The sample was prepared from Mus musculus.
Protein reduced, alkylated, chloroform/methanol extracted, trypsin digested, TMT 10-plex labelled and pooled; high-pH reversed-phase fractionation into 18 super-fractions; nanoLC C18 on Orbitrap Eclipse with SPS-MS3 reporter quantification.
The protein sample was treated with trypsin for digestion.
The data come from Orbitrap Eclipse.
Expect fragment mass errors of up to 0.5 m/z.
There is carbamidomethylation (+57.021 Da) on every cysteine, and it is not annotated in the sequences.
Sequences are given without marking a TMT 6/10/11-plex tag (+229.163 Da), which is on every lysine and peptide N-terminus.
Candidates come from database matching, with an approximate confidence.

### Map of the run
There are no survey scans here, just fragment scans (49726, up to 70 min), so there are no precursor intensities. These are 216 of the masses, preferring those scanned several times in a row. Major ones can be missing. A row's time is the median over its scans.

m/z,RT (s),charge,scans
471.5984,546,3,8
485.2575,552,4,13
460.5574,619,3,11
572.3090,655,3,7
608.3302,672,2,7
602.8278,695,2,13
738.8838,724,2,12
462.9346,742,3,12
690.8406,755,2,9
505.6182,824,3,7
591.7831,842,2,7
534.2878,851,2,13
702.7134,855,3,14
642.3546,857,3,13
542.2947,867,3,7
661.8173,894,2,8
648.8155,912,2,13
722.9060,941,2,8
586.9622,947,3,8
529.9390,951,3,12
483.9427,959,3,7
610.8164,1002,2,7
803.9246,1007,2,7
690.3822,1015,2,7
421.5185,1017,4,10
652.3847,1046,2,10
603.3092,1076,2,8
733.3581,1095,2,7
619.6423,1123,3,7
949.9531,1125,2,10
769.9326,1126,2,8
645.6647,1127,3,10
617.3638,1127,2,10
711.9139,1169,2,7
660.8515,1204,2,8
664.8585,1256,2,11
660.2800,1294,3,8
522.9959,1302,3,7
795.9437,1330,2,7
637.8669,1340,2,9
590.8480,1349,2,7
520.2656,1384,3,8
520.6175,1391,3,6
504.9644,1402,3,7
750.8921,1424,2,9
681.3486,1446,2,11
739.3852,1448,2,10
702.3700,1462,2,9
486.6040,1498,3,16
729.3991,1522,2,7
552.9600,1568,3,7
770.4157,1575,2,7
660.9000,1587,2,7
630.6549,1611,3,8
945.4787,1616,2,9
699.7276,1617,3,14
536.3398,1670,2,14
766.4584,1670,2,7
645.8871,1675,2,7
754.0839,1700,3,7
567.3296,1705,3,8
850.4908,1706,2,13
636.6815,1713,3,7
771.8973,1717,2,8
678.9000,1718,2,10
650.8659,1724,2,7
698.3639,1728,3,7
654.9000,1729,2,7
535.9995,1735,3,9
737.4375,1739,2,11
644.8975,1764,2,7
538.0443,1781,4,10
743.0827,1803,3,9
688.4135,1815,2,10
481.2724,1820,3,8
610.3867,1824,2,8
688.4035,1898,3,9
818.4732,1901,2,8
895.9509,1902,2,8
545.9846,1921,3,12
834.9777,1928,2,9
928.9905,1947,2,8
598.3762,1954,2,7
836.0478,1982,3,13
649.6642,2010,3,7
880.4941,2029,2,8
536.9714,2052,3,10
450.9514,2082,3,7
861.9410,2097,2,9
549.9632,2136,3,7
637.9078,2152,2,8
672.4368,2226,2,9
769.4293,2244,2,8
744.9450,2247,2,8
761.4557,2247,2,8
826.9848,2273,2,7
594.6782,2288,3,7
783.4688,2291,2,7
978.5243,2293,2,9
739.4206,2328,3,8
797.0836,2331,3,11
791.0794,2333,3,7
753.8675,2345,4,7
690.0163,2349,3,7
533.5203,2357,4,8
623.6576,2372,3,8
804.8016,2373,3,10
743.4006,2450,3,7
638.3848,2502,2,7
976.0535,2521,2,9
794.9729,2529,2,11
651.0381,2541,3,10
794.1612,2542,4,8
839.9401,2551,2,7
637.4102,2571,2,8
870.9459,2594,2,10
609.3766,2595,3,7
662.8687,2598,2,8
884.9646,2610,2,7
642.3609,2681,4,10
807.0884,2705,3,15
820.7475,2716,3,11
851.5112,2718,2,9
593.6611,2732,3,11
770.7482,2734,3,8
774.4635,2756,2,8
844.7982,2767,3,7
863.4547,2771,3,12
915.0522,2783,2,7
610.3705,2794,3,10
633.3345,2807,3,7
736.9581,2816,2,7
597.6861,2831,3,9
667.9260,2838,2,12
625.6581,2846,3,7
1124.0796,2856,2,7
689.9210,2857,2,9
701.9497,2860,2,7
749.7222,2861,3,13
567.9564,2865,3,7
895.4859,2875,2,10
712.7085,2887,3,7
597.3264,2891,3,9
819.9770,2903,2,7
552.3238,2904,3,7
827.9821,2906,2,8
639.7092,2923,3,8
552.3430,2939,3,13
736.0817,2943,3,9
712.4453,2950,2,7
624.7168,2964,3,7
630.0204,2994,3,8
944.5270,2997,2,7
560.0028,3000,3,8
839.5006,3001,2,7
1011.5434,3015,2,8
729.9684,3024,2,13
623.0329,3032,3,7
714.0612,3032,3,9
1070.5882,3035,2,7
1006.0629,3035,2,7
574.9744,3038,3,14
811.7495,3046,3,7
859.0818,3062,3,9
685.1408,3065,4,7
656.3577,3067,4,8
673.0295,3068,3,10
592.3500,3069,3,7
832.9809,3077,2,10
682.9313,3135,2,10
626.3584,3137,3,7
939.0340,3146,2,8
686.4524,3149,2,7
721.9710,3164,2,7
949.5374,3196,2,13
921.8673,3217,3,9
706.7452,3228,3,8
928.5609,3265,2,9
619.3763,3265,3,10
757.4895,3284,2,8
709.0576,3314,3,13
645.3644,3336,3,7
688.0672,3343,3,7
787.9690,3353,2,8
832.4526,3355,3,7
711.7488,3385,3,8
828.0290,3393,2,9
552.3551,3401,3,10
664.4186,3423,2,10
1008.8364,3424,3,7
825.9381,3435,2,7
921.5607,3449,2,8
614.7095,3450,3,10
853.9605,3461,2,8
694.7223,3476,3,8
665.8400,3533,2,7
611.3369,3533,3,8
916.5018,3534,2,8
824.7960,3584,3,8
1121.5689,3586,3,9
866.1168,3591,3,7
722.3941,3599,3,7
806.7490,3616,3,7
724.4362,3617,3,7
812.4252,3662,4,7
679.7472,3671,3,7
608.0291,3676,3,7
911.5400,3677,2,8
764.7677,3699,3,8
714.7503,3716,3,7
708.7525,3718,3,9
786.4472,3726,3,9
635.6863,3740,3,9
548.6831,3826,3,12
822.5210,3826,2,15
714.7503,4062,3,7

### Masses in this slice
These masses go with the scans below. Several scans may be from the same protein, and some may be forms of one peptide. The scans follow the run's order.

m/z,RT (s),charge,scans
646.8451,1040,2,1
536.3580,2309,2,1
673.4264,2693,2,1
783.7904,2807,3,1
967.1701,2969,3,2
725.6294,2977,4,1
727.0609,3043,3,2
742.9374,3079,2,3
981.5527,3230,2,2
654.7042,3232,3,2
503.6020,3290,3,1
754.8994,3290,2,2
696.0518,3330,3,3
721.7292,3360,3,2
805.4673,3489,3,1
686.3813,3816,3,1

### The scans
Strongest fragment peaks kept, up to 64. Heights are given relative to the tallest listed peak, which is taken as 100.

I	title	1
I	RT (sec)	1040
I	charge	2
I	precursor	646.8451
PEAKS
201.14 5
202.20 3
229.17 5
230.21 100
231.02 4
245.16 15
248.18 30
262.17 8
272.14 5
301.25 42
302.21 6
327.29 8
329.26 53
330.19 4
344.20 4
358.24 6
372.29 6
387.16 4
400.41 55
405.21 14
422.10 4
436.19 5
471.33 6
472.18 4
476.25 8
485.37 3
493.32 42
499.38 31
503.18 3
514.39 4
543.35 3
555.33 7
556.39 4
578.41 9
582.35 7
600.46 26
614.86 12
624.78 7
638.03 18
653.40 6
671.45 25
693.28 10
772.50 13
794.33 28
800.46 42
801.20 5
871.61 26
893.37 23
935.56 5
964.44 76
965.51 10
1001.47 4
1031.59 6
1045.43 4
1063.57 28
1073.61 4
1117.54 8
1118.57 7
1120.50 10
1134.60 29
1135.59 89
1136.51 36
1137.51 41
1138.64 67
Marked peaks: y2 +SR 262.17, y3 +C 422.10, y4 +A 493.32, y6 +AE 693.28, y7 +T 794.33, y8 +V 893.37, y9 +A 964.44, b1 +V 329.26, b2 +A 400.41, b3 +V 499.38, b4 +T 600.46, b5 +A 671.45, b6 +E 800.46, b7 +A 871.61, b8 +C 1031.59, b9 +S 1118.57, y2-17 245.16, y3-17 405.21, y4-17 476.25, b4-18 582.35, b5-18 653.40, a1 301.25, a2 372.29, a3 471.33, a6 772.50, parent-18^2 638.03, y9+i 965.51
Rank 1: VAVTAEACSR - high
Protein: TNF receptor-associated factor 2 (Traf2, P39429)

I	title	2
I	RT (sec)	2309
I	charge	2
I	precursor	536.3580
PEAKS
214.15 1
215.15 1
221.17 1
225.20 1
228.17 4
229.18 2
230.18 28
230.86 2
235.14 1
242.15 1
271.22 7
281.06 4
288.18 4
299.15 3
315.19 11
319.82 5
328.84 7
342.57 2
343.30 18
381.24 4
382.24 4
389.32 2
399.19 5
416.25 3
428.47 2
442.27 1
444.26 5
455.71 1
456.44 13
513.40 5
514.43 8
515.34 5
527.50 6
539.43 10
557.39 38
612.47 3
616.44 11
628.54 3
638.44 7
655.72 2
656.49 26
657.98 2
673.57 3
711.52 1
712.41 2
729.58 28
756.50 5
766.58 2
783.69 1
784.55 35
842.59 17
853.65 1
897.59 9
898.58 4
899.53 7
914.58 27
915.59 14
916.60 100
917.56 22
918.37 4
Marked peaks: y2 +LR 288.18, y3 +Q 416.25, y5 +TV 616.44, y6 +L 729.58, b1 +L 343.30, b2 +L 456.44, b3 +T 557.39, b4 +V 656.49, b5 +Q 784.55, b6 +L 897.59, y2-17 271.22, y3-17 399.19, b3-18 539.43, b4-18 638.44, a1 315.19, a2 428.47, a4 628.54, parent-18^2 527.50, b6+i 898.58
Rank 1: LLTVQLR - high
Protein: Apoptosis-associated speck-like protein containing a CARD (Pycard, Q9EPB4)

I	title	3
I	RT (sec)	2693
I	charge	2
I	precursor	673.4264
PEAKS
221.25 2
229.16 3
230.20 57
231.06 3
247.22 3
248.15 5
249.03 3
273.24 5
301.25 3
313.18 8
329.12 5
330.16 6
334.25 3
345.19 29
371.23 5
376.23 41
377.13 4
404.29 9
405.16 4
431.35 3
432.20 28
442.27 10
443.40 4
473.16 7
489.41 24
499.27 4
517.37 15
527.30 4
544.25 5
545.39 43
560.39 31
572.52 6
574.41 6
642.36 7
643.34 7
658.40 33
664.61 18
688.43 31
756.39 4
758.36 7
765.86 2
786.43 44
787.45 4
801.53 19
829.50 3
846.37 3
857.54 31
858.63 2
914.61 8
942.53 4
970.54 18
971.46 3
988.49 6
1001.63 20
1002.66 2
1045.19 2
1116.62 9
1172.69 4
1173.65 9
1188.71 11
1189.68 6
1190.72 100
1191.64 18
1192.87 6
Marked peaks: y1 +K 376.23, y2 +L 489.41, y3 +A 560.39, y4 +Q 688.43, y5 +L 801.53, y6 +L 914.61, y7 +S 1001.63, b1 +D 345.19, b2 +S 432.20, b3 +L 545.39, b4 +L 658.40, b5 +Q 786.43, b6 +A 857.54, b7 +L 970.54, b3-18 527.30, a2 404.29, a3 517.37, a6 829.50, a7 942.53, parent-18^2 664.61, y1+i 377.13, b5+i 787.45, b6+i 858.63, b7+i 971.46, y7+i 1002.66
Rank 1: DSLLQALK - high
Protein: Apoptosis-associated speck-like protein containing a CARD (Pycard, Q9EPB4) (or a close relative)

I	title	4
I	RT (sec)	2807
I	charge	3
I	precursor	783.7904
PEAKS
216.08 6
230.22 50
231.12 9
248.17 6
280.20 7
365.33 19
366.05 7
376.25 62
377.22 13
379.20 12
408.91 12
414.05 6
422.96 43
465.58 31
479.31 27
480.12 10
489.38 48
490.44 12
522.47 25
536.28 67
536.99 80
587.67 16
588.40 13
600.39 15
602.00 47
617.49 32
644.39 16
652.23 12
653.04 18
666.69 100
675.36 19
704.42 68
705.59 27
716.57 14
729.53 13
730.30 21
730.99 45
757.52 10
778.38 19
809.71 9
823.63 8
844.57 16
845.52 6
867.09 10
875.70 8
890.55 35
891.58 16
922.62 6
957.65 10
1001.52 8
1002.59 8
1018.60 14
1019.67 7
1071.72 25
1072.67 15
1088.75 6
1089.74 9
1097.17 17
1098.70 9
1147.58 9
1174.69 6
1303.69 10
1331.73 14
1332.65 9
Marked peaks: y1 +K 376.25, y2 +L 489.38, y3 +Q 617.49, y4 +S 704.42, y5 +W 890.55, y6 +Q 1018.60, y7 +E 1147.58, b2 +KG 644.39, b3 +I 757.52, b3^2 379.20, b4 +S 844.57, b4^2 422.96, b5 +L 957.65, b5^2 479.31, b6 +N 1071.72, b6^2 536.28, b7^2 +M 602.00, b8 +E 1331.73, b8^2 666.69, b9^2 +Q 730.30, b10^2 +W 823.63, b11^2 +S 867.09, y3-17 600.39, y6-17 1001.52, a3 729.53, y1+i 377.22, y2+i 490.44, y4+i 705.59, b4+i 845.52, y5+i 891.58, y6+i 1019.67, b6+i 1072.67, b8+i 1332.65
Rank 1: KGISLNMEQWSQLK - high
Protein: Activated RNA polymerase II transcriptional coactivator p15 (Sub1, P11031)

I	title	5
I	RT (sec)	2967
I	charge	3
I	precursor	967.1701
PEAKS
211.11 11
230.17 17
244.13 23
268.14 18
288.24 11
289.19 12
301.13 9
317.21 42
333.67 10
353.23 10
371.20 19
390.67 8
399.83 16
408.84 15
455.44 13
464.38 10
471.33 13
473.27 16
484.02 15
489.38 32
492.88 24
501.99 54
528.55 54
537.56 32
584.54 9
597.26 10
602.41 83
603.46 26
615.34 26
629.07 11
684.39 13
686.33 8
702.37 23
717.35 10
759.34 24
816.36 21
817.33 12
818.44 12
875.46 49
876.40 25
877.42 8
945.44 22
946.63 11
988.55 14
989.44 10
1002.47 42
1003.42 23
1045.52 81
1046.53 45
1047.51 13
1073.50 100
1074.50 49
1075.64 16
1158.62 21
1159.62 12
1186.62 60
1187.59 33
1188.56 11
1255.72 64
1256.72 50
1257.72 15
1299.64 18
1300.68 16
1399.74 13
Marked peaks: y2 +IR 288.24, y5 +GGS 489.38, y6 +I 602.41, y7 +D 717.35, y8 +T 818.44, y9 +G 875.46, y10 +L 988.55, y11 +G 1045.52, y12 +L 1158.62, y13 +P 1255.72, y15 +GS 1399.74, b1 +S 317.21, b3 +PG 471.33, b5 +GS 615.34, b6 +S 702.37, b7 +G 759.34, b8 +G 816.36, b8^2 408.84, b9 +E 945.44, b10 +G 1002.47, b10^2 501.99, b11 +A 1073.50, b13 +LI 1299.64, b5-18 597.26, b6-18 684.39, a1 289.19, b12 or y27^2 1186.62, y6+i 603.46, b8+i 817.33, y9+i 876.40, b9+i 946.63, y10+i 989.44, b10+i 1003.42, y11+i 1046.53, b11+i 1074.50, y12+i 1159.62, y13+i 1256.72, b13+i 1300.68
Rank 1: SPGGSSGGEGALIGSGGSPLGLGTDIGGSIR - high
Protein: Fatty-acid amide hydrolase 1 (Faah, O08914)

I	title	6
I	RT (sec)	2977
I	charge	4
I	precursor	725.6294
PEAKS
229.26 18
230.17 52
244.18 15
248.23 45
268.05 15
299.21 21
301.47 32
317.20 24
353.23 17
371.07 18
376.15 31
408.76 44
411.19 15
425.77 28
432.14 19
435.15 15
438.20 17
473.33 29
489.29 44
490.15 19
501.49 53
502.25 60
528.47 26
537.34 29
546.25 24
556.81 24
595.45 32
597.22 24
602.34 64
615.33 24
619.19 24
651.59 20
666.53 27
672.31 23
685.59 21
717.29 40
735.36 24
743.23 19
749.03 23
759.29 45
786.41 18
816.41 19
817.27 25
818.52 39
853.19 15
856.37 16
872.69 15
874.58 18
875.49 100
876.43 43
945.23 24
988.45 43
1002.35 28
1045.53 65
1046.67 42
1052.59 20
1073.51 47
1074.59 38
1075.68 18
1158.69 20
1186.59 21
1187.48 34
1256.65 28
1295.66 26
The same neutral mass as scan 5, at another charge and at about the same time. Recurring here: scan 5's y5, y6, y7, y8, y9, y10, y11 and y12.
Marked peaks: y4 432.14, y5 +G 489.29, y6 +I 602.34, y7 +D 717.29, y8 +T 818.52, y9 +G 875.49, y9^2 438.20, y10 +L 988.45, y11 +G 1045.53, y12 +L 1158.69, b1 +S 317.20, b5 615.33, b7 +SG 759.29, b8 +G 816.41, b9 +E 945.23, b10 +G 1002.35, b11 +A 1073.51, b5-18 597.22, b12 or y27^2 1186.59, y5+i 490.15, y9+i 876.43, y11+i 1046.67, b11+i 1074.59
Rank 1: SPGGSSGGEGALIGSGGSPLGLGTDIGGSIR - high
Protein: Fatty-acid amide hydrolase 1 (Faah, O08914)

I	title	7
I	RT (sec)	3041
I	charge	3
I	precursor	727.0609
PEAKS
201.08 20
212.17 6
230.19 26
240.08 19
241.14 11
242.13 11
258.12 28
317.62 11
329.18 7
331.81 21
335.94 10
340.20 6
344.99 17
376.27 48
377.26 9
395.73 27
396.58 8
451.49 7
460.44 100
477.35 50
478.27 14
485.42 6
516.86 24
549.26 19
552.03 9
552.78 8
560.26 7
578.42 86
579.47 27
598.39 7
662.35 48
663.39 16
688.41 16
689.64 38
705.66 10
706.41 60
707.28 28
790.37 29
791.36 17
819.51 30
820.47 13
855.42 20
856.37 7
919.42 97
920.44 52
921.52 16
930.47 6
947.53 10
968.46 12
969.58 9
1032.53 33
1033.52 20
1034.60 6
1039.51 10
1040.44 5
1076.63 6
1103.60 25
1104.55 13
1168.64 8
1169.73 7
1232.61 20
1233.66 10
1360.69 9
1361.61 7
Marked peaks: y1 +K 376.27, y2 +T 477.35, y3 +T 578.42, y4 +Q 706.41, y5 +L 819.51, y6 +Q 947.53, y7 +E 1076.63, b3 +DM[Oxidation]G 549.26, b4 +L 662.35, b4^2 331.81, b5 +Q 790.37, b5^2 395.73, b6 +E 919.42, b7 +L 1032.53, b7^2 516.86, b8 +A 1103.60, b8^2 552.78, b9 +E 1232.61, b10 +Q 1360.69, y4-18 688.41, y6-17 930.47, y1+i 377.26, y2+i 478.27, y3+i 579.47, b4+i 663.39, y4+i 707.28, b5+i 791.36, y5+i 820.47, b6+i 920.44, b7+i 1033.52, b8+i 1104.55, b9+i 1233.66, b10+i 1361.61
Rank 1: DM[Oxidation]GLQELAEQLQTTK - high
Protein: Apoptosis-associated speck-like protein containing a CARD (Pycard, Q9EPB4)

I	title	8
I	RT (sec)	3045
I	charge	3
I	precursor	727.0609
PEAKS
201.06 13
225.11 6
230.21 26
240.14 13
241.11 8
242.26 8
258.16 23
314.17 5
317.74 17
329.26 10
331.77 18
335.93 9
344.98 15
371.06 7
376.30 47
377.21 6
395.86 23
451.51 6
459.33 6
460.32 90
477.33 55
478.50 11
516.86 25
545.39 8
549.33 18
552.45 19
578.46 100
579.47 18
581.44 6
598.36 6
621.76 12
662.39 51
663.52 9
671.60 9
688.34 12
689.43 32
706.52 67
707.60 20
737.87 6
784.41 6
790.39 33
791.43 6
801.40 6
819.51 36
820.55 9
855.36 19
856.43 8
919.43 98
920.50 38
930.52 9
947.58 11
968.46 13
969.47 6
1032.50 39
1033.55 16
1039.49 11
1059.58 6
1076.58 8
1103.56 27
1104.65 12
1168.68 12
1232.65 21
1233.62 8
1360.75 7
The same precursor as scan 7 and at about the same time. Shared peaks include scan 7's b10, y1, y2, y3, y4, y5, y6 and y7.
Marked peaks: y1 +K 376.30, y2 +T 477.33, y3 +T 578.46, y4 +Q 706.52, y5 +L 819.51, y6 +Q 947.58, y7 +E 1076.58, b3 +DM[Oxidation]G 549.33, b4 +L 662.39, b4^2 331.77, b5 +Q 790.39, b5^2 395.86, b6 +E 919.43, b7 +L 1032.50, b7^2 516.86, b8 +A 1103.56, b8^2 552.45, b9 +E 1232.65, b10 +Q 1360.75, b11^2 +L 737.87, y2-18 459.33, y4-18 688.34, y4-17 689.43, y6-17 930.52, y7-17 1059.58, y2-17 or b6^2 460.32, y1+i 377.21, y2+i 478.50, y3+i 579.47, b4+i 663.52, y4+i 707.60, b5+i 791.43, y5+i 820.55, b6+i 920.50, b7+i 1033.55, b8+i 1104.65, b9+i 1233.62
Rank 1: DM[Oxidation]GLQELAEQLQTTK - high
Protein: Apoptosis-associated speck-like protein containing a CARD (Pycard, Q9EPB4)

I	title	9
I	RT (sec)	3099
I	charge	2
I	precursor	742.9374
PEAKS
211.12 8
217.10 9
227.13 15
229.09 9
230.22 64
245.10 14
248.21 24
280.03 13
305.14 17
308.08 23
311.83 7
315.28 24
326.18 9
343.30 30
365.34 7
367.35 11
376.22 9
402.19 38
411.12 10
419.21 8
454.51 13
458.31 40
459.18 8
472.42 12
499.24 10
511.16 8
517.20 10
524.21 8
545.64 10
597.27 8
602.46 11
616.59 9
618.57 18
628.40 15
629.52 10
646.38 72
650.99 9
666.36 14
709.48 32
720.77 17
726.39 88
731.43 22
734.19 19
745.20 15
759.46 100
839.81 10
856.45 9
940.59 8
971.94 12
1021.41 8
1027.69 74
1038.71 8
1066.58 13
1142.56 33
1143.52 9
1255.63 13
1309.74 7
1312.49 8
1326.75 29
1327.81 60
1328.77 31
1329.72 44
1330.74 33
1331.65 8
Marked peaks: y3 +PFR 419.21, y6 +PPL 726.39, y8 +TI 940.59, y9 +S 1027.69, y10 +D 1142.56, b1 +L 343.30, b2 +D 458.31, b4 +ST 646.38, b5 +I 759.46, b6 +P 856.45, b8 +PL 1066.58, y2-17 305.14, y3-17 402.19, b4-18 628.40, a1 315.28, a3 517.20, a5 731.43, a8 1038.71, parent-18^2 734.19, b2+i 459.18, y10+i 1143.52
Rank 1: LDSTIPPLPFR - high
Protein: Fatty-acid amide hydrolase 1 (Faah, O08914)

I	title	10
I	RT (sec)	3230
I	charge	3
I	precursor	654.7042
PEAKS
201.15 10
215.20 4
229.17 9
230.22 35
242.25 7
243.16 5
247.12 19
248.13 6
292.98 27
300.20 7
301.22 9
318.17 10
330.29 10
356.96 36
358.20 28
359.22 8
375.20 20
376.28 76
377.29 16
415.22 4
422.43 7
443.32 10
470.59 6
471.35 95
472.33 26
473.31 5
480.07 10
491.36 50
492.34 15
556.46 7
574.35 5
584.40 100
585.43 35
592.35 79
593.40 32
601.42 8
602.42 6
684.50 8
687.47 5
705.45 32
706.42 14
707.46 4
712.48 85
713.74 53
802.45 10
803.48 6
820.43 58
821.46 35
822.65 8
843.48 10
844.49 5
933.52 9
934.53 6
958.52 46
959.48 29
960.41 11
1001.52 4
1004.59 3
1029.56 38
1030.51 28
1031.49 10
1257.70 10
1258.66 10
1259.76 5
Marked peaks: y1 +K 376.28, y2 +D 491.36, y3 +T 592.35, y4 +L 705.45, y5 +D 820.43, y6 +I 933.52, y7 +A 1004.59, b3 +GAL 471.35, b4 +L 584.40, b5 +Q 712.48, b5^2 356.96, b6 +M 843.48, b7 +D 958.52, b7^2 480.07, b8 +A 1029.56, b10 +ID 1257.70, y3-18 574.35, y4-18 687.47, y5-18 802.45, a2 330.29, a3 443.32, a4 556.46, a5 684.50, y1+i 377.29, b3+i 472.33, y2+i 492.34, b4+i 585.43, y3+i 593.40, y4+i 706.42, y5+i 821.46, b6+i 844.49, y6+i 934.53, b7+i 959.48, b8+i 1030.51
Rank 1: GALLQMDAIDLTDK - high
Protein: Apoptosis-associated speck-like protein containing a CARD (Pycard, Q9EPB4)

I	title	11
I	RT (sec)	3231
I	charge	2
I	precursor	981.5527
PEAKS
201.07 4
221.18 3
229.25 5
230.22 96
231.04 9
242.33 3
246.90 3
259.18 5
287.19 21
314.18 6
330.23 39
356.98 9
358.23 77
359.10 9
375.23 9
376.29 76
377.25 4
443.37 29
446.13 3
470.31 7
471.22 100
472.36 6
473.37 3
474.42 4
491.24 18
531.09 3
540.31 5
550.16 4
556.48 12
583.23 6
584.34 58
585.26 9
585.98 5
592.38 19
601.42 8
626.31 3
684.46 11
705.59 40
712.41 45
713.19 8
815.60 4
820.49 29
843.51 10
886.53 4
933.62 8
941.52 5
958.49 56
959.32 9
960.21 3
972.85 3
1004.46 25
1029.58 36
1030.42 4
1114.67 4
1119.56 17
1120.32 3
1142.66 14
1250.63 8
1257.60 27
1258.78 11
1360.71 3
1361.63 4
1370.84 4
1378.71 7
The same neutral mass as scan 10, at another charge and at about the same time. The peaks in common include that scan's b10, y1, y2, y3, y4, y5, y6 and y7.
Marked peaks: y1 +K 376.29, y2 +D 491.24, y3 +T 592.38, y4 +L 705.59, y5 +D 820.49, y6 +I 933.62, y7 +A 1004.46, y8 +D 1119.56, y9 +M 1250.63, y10 +Q 1378.71, b1 +G 287.19, b2 +A 358.23, b3 +L 471.22, b4 +L 584.34, b5 +Q 712.41, b6 +M 843.51, b7 +D 958.49, b8 +A 1029.58, b9 +I 1142.66, b10 +D 1257.60, b11 +L 1370.84, y2-17 474.42, y10-18 1360.71, y10-17 1361.63, b7-17 941.52, a1 259.18, a2 330.23, a3 443.37, a4 556.48, a5 684.46, a6 815.60, a9 1114.67, b2+i 359.10, y1+i 377.25, b3+i 472.36, b4+i 585.26, b7+i 959.32, b8+i 1030.42, b10+i 1258.78
Rank 1: GALLQMDAIDLTDK - high
Protein: Apoptosis-associated speck-like protein containing a CARD (Pycard, Q9EPB4)

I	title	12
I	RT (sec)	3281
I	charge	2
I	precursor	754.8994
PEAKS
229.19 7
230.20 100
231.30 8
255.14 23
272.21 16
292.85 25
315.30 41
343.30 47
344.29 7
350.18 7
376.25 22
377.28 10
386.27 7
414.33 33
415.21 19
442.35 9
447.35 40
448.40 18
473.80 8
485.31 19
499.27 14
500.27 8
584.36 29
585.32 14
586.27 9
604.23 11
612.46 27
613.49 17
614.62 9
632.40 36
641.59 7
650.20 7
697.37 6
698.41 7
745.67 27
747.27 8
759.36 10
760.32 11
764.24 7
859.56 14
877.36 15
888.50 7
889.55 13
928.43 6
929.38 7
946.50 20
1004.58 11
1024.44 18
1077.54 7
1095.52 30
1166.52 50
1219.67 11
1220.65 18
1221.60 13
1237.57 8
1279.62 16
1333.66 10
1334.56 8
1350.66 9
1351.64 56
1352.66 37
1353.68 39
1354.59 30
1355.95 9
Marked peaks: y2 +PR 272.21, y5 +SMC 650.20, y6 +N 764.24, y7 +L 877.36, y8 +F 1024.44, y9 +A 1095.52, y10 +A 1166.52, b1 +L 343.30, b2 +A 414.33, b3 +A 485.31, b4 +F 632.40, b6 +LN 859.56, b7 +S 946.50, b9 +MC 1237.57, y2-17 255.14, y6-17 747.27, b7-18 928.43, b9-18 1219.67, b9-17 1220.65, a1 315.30, a2 386.27, b9-17+i 1221.60
Rank 1: LAAFLNSMCPR - high
Protein: Fatty-acid amide hydrolase 1 (Faah, O08914)

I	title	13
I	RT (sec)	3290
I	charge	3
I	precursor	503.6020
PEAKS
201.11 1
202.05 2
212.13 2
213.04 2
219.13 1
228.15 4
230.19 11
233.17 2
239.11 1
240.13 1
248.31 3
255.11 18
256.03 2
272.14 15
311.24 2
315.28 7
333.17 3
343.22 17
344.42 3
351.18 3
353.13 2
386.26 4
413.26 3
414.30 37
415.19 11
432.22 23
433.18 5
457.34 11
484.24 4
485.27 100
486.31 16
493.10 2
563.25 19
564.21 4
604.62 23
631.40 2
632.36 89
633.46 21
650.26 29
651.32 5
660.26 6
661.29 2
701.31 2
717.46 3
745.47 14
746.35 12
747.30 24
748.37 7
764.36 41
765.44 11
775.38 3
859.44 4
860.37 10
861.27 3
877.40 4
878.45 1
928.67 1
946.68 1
The same neutral mass as scan 12, in a different charge state and at about the same time. The peaks in common include that scan's b1, b2, b3, b4, y2, y5, y6 and y7.
Marked peaks: y2 +PR 272.14, y3 +C 432.22, y4 +M 563.25, y5 +S 650.26, y6 +N 764.36, y7 +L 877.40, b1 +L 343.22, b2 +A 414.30, b3 +A 485.27, b4 +F 632.36, b5 +L 745.47, y2-17 255.11, y6-17 747.30, y7-17 860.37, a1 315.28, a2 386.26, a3 457.34, y3+i 433.18, b3+i 486.31, y4+i 564.21, b4+i 633.46, y5+i 651.32, y6-17+i 748.37, y6+i 765.44, y7-17+i 861.27, y7+i 878.45
Rank 1: LAAFLNSMCPR - high
Protein: Fatty-acid amide hydrolase 1 (Faah, O08914)

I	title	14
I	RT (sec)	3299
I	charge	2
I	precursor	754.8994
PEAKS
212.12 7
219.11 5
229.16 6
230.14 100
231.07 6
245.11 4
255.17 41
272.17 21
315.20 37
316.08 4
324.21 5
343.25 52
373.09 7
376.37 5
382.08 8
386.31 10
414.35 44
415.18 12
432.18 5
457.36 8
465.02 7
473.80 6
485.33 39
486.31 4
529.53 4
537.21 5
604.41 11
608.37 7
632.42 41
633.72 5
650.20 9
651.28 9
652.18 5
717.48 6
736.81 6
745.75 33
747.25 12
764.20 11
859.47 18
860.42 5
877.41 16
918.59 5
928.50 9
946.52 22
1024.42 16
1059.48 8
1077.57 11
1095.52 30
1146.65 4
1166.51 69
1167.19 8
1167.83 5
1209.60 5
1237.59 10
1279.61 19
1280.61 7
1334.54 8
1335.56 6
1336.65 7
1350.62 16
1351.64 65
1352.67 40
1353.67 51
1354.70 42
The same precursor as scan 12 and at about the same time. The peaks in common include that scan's b9, y2, y5, y6, y7, y8, y9 and y10.
Marked peaks: y2 +PR 272.17, y3 +C 432.18, y5 +SM 650.20, y6 +N 764.20, y7 +L 877.41, y8 +F 1024.42, y9 +A 1095.52, y10 +A 1166.51, b1 +L 343.25, b2 +A 414.35, b3 +A 485.33, b4 +F 632.42, b6 +LN 859.47, b7 +S 946.52, b8 +M 1077.57, b9 +C 1237.59, b10 +P 1334.54, y2-17 255.17, y6-17 747.25, b7-18 928.50, b8-18 1059.48, a1 315.20, a2 386.31, a3 457.36, a4 604.41, a5 717.48, a7 918.59, a9 1209.60, parent-18^2 745.75, b3+i 486.31, b10+i 1335.56
Rank 1: LAAFLNSMCPR - high
Protein: Fatty-acid amide hydrolase 1 (Faah, O08914)

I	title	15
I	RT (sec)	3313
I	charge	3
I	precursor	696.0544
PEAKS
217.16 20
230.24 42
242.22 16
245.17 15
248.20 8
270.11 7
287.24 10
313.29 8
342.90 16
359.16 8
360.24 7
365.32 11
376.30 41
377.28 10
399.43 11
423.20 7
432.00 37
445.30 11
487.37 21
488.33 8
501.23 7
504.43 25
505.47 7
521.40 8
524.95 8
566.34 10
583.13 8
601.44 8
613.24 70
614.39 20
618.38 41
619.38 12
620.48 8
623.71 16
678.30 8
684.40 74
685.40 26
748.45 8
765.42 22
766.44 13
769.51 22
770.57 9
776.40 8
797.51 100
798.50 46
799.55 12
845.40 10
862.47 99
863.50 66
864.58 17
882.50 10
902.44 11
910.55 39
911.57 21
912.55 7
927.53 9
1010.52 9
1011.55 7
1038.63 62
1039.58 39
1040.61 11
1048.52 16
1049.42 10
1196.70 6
Marked peaks: y1 +K 376.30, y2 +Q 504.43, y3 +N 618.38, y4 +F 765.42, y5 +P 862.47, y5^2 432.00, y6 +W 1048.52, y6^2 524.95, b1 +G 287.24, b5 684.40, b5^2 342.90, b6 +L 797.51, b6^2 399.43, b7 +L 910.55, b8 +Q 1038.63, y2-17 487.37, y4-17 748.45, a6 769.51, a9 1196.70, b4 or b9^2 613.24, y1+i 377.28, y2-17+i 488.33, y2+i 505.47, y3+i 619.38, b5+i 685.40, y4+i 766.44, b6+i 798.50, y5+i 863.50, b7+i 911.57, b8+i 1039.58, y6+i 1049.42
Rank 1: GPNDALLQWPFNQK - high
Protein: TNF receptor-associated factor 2 (Traf2, P39429)

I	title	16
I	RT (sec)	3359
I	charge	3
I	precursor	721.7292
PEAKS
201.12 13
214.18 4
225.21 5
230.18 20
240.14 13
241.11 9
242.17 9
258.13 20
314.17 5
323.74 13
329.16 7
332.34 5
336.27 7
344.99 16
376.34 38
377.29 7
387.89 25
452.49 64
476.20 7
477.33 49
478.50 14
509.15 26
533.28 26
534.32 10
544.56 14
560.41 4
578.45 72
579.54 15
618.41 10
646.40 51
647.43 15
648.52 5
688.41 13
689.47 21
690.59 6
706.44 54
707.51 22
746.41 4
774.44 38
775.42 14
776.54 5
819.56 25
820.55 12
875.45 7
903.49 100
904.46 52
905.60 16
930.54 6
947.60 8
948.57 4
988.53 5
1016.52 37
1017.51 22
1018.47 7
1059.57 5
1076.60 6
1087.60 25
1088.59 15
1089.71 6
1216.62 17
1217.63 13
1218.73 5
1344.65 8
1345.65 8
Relative to scan 7, this peptide measures about 16.00 Da lighter. Shared peaks include scan 7's y1, y2, y3, y4, y5, y6 and y7. Moved by the same mass, divided by the ion's charge: that scan's b3 to 533.28, b4 to 646.40, b4^2 to 323.74, b5 to 774.44, b5^2 to 387.89.
Marked peaks: y1 +K 376.34, y2 +T 477.33, y3 +T 578.45, y4 +Q 706.44, y5 +L 819.56, y6 +Q 947.60, y7 +E 1076.60, b2 +DM 476.20, b3 +G 533.28, b4 +L 646.40, b4^2 323.74, b5 +Q 774.44, b5^2 387.89, b6 +E 903.49, b6^2 452.49, b7 +L 1016.52, b7^2 509.15, b8 +A 1087.60, b8^2 544.56, b9 +E 1216.62, b10 +Q 1344.65, y3-18 560.41, y4-18 688.41, y4-17 689.47, y6-17 930.54, a4 618.41, a5 746.41, a6 875.45, y1+i 377.29, y2+i 478.50, b3+i 534.32, y3+i 579.54, b4+i 647.43, y4-17+i 690.59, y4+i 707.51, b5+i 775.42, y5+i 820.55, b6+i 904.46, y6+i 948.57, b7+i 1017.51, b8+i 1088.59, b9+i 1217.63, b10+i 1345.65
Rank 1: DMGLQELAEQLQTTK - high
Protein: Apoptosis-associated speck-like protein containing a CARD (Pycard, Q9EPB4)

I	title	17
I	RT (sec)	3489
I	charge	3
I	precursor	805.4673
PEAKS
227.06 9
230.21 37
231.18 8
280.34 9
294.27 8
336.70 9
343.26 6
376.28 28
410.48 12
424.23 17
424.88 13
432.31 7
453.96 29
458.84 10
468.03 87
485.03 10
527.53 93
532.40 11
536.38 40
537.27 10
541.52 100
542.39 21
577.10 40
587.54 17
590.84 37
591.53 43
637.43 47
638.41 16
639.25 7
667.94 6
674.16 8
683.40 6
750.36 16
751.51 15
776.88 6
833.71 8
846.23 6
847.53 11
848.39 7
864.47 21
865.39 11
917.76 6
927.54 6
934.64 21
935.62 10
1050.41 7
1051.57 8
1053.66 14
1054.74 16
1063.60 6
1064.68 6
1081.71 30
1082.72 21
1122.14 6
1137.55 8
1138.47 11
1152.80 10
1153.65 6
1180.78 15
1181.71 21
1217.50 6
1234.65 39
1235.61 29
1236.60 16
Marked peaks: y1 +K 376.28, y2 +C 536.38, y3 +T 637.43, y4 +L 750.36, y5 +N 864.47, y7 +SW 1137.55, y8 +P 1234.65, b1 +K 587.54, b1^2 294.27, b4 +LFS 934.64, b4^2 468.03, b5 +F 1081.71, b5^2 541.52, b6 +V 1180.78, b6^2 590.84, b5-18 1063.60, b8-18^2 674.16, a5 1053.66, a6 1152.80, b3 or y5-17 847.53, y2+i 537.27, y3+i 638.41, y5+i 865.39, b4+i 935.62, b5+i 1082.72, y8+i 1235.61
Rank 1: KLFSFVPSWNLTCK - high
Protein: Apoptosis-associated speck-like protein containing a CARD (Pycard, Q9EPB4)

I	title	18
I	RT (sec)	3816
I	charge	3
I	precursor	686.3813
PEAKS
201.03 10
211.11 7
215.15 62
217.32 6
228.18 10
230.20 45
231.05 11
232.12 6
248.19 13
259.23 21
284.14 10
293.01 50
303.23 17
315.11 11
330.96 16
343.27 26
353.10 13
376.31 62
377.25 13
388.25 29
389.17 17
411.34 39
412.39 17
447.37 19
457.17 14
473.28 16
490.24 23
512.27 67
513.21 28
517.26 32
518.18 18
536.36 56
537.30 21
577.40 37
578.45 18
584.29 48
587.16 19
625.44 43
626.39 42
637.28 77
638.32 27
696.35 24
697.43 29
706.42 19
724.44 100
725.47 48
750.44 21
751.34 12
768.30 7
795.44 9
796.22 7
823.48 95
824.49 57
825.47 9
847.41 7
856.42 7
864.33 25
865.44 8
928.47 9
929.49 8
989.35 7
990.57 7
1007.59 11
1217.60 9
Against scan 17, the neutral mass is about 357.26 Da lighter. Shared peaks include that scan's y1, y2, y3 and y4. Moved by the same mass: scan 17's b4 to 577.40 (b3 here), b5 to 724.44 (b4 here), b6 to 823.48 (b5 here).
Marked peaks: y1 +K 376.31, y2 +C 536.36, y3 +T 637.28, y4 +L 750.44, b1 +L 343.27, b2 +F 490.24, b3 +S 577.40, b4 +F 724.44, b5 +V 823.48, b7 +PS 1007.59, y5-17 847.41, y8-17 1217.60, b4-18 706.42, y1+i 377.25, y2+i 537.30, b3+i 578.45, y3+i 638.32, b4+i 725.47, y4+i 751.34, b5+i 824.49
Rank 1: LFSFVPSWNLTCK - high
Protein: Apoptosis-associated speck-like protein containing a CARD (Pycard, Q9EPB4)

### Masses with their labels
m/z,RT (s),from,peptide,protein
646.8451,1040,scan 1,VAVTAEACSR,Traf2
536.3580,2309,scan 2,LLTVQLR,Pycard
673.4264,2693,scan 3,DSLLQALK,Pycard (or a close relative)
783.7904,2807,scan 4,KGISLNMEQWSQLK,Sub1
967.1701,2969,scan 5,SPGGSSGGEGALIGSGGSPLGLGTDIGGSIR,Faah
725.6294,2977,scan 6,SPGGSSGGEGALIGSGGSPLGLGTDIGGSIR,Faah
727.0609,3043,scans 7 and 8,DM[Oxidation]GLQELAEQLQTTK,Pycard
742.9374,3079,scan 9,LDSTIPPLPFR,Faah
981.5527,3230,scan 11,GALLQMDAIDLTDK,Pycard
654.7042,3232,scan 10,GALLQMDAIDLTDK,Pycard
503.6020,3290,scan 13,LAAFLNSMCPR,Faah
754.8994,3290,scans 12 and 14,LAAFLNSMCPR,Faah
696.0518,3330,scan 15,GPNDALLQWPFNQK,Traf2
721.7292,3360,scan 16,DMGLQELAEQLQTTK,Pycard
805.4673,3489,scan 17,KLFSFVPSWNLTCK,Pycard
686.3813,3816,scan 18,LFSFVPSWNLTCK,Pycard

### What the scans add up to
- Scans 1 and 15: 2 peptides of TNF receptor-associated factor 2 (Traf2, P39429). These scans cover residues 296-305 and 416-429 of its 501 residues.
- Scans 2, 3, 7, 8, 10, 11, 16, 17 and 18: 6 peptides of Apoptosis-associated speck-like protein containing a CARD (Pycard, Q9EPB4). These scans cover residues 27-33, 42-55, 75-89 and 159-180 of its 193 residues. 1 of the peptides could also come from a close relative.
- Scans 5, 6, 9, 12, 13 and 14: 3 peptides of Fatty-acid amide hydrolase 1 (Faah, O08914). These scans cover residues 213-243, 305-315 and 429-439 of its 579 residues.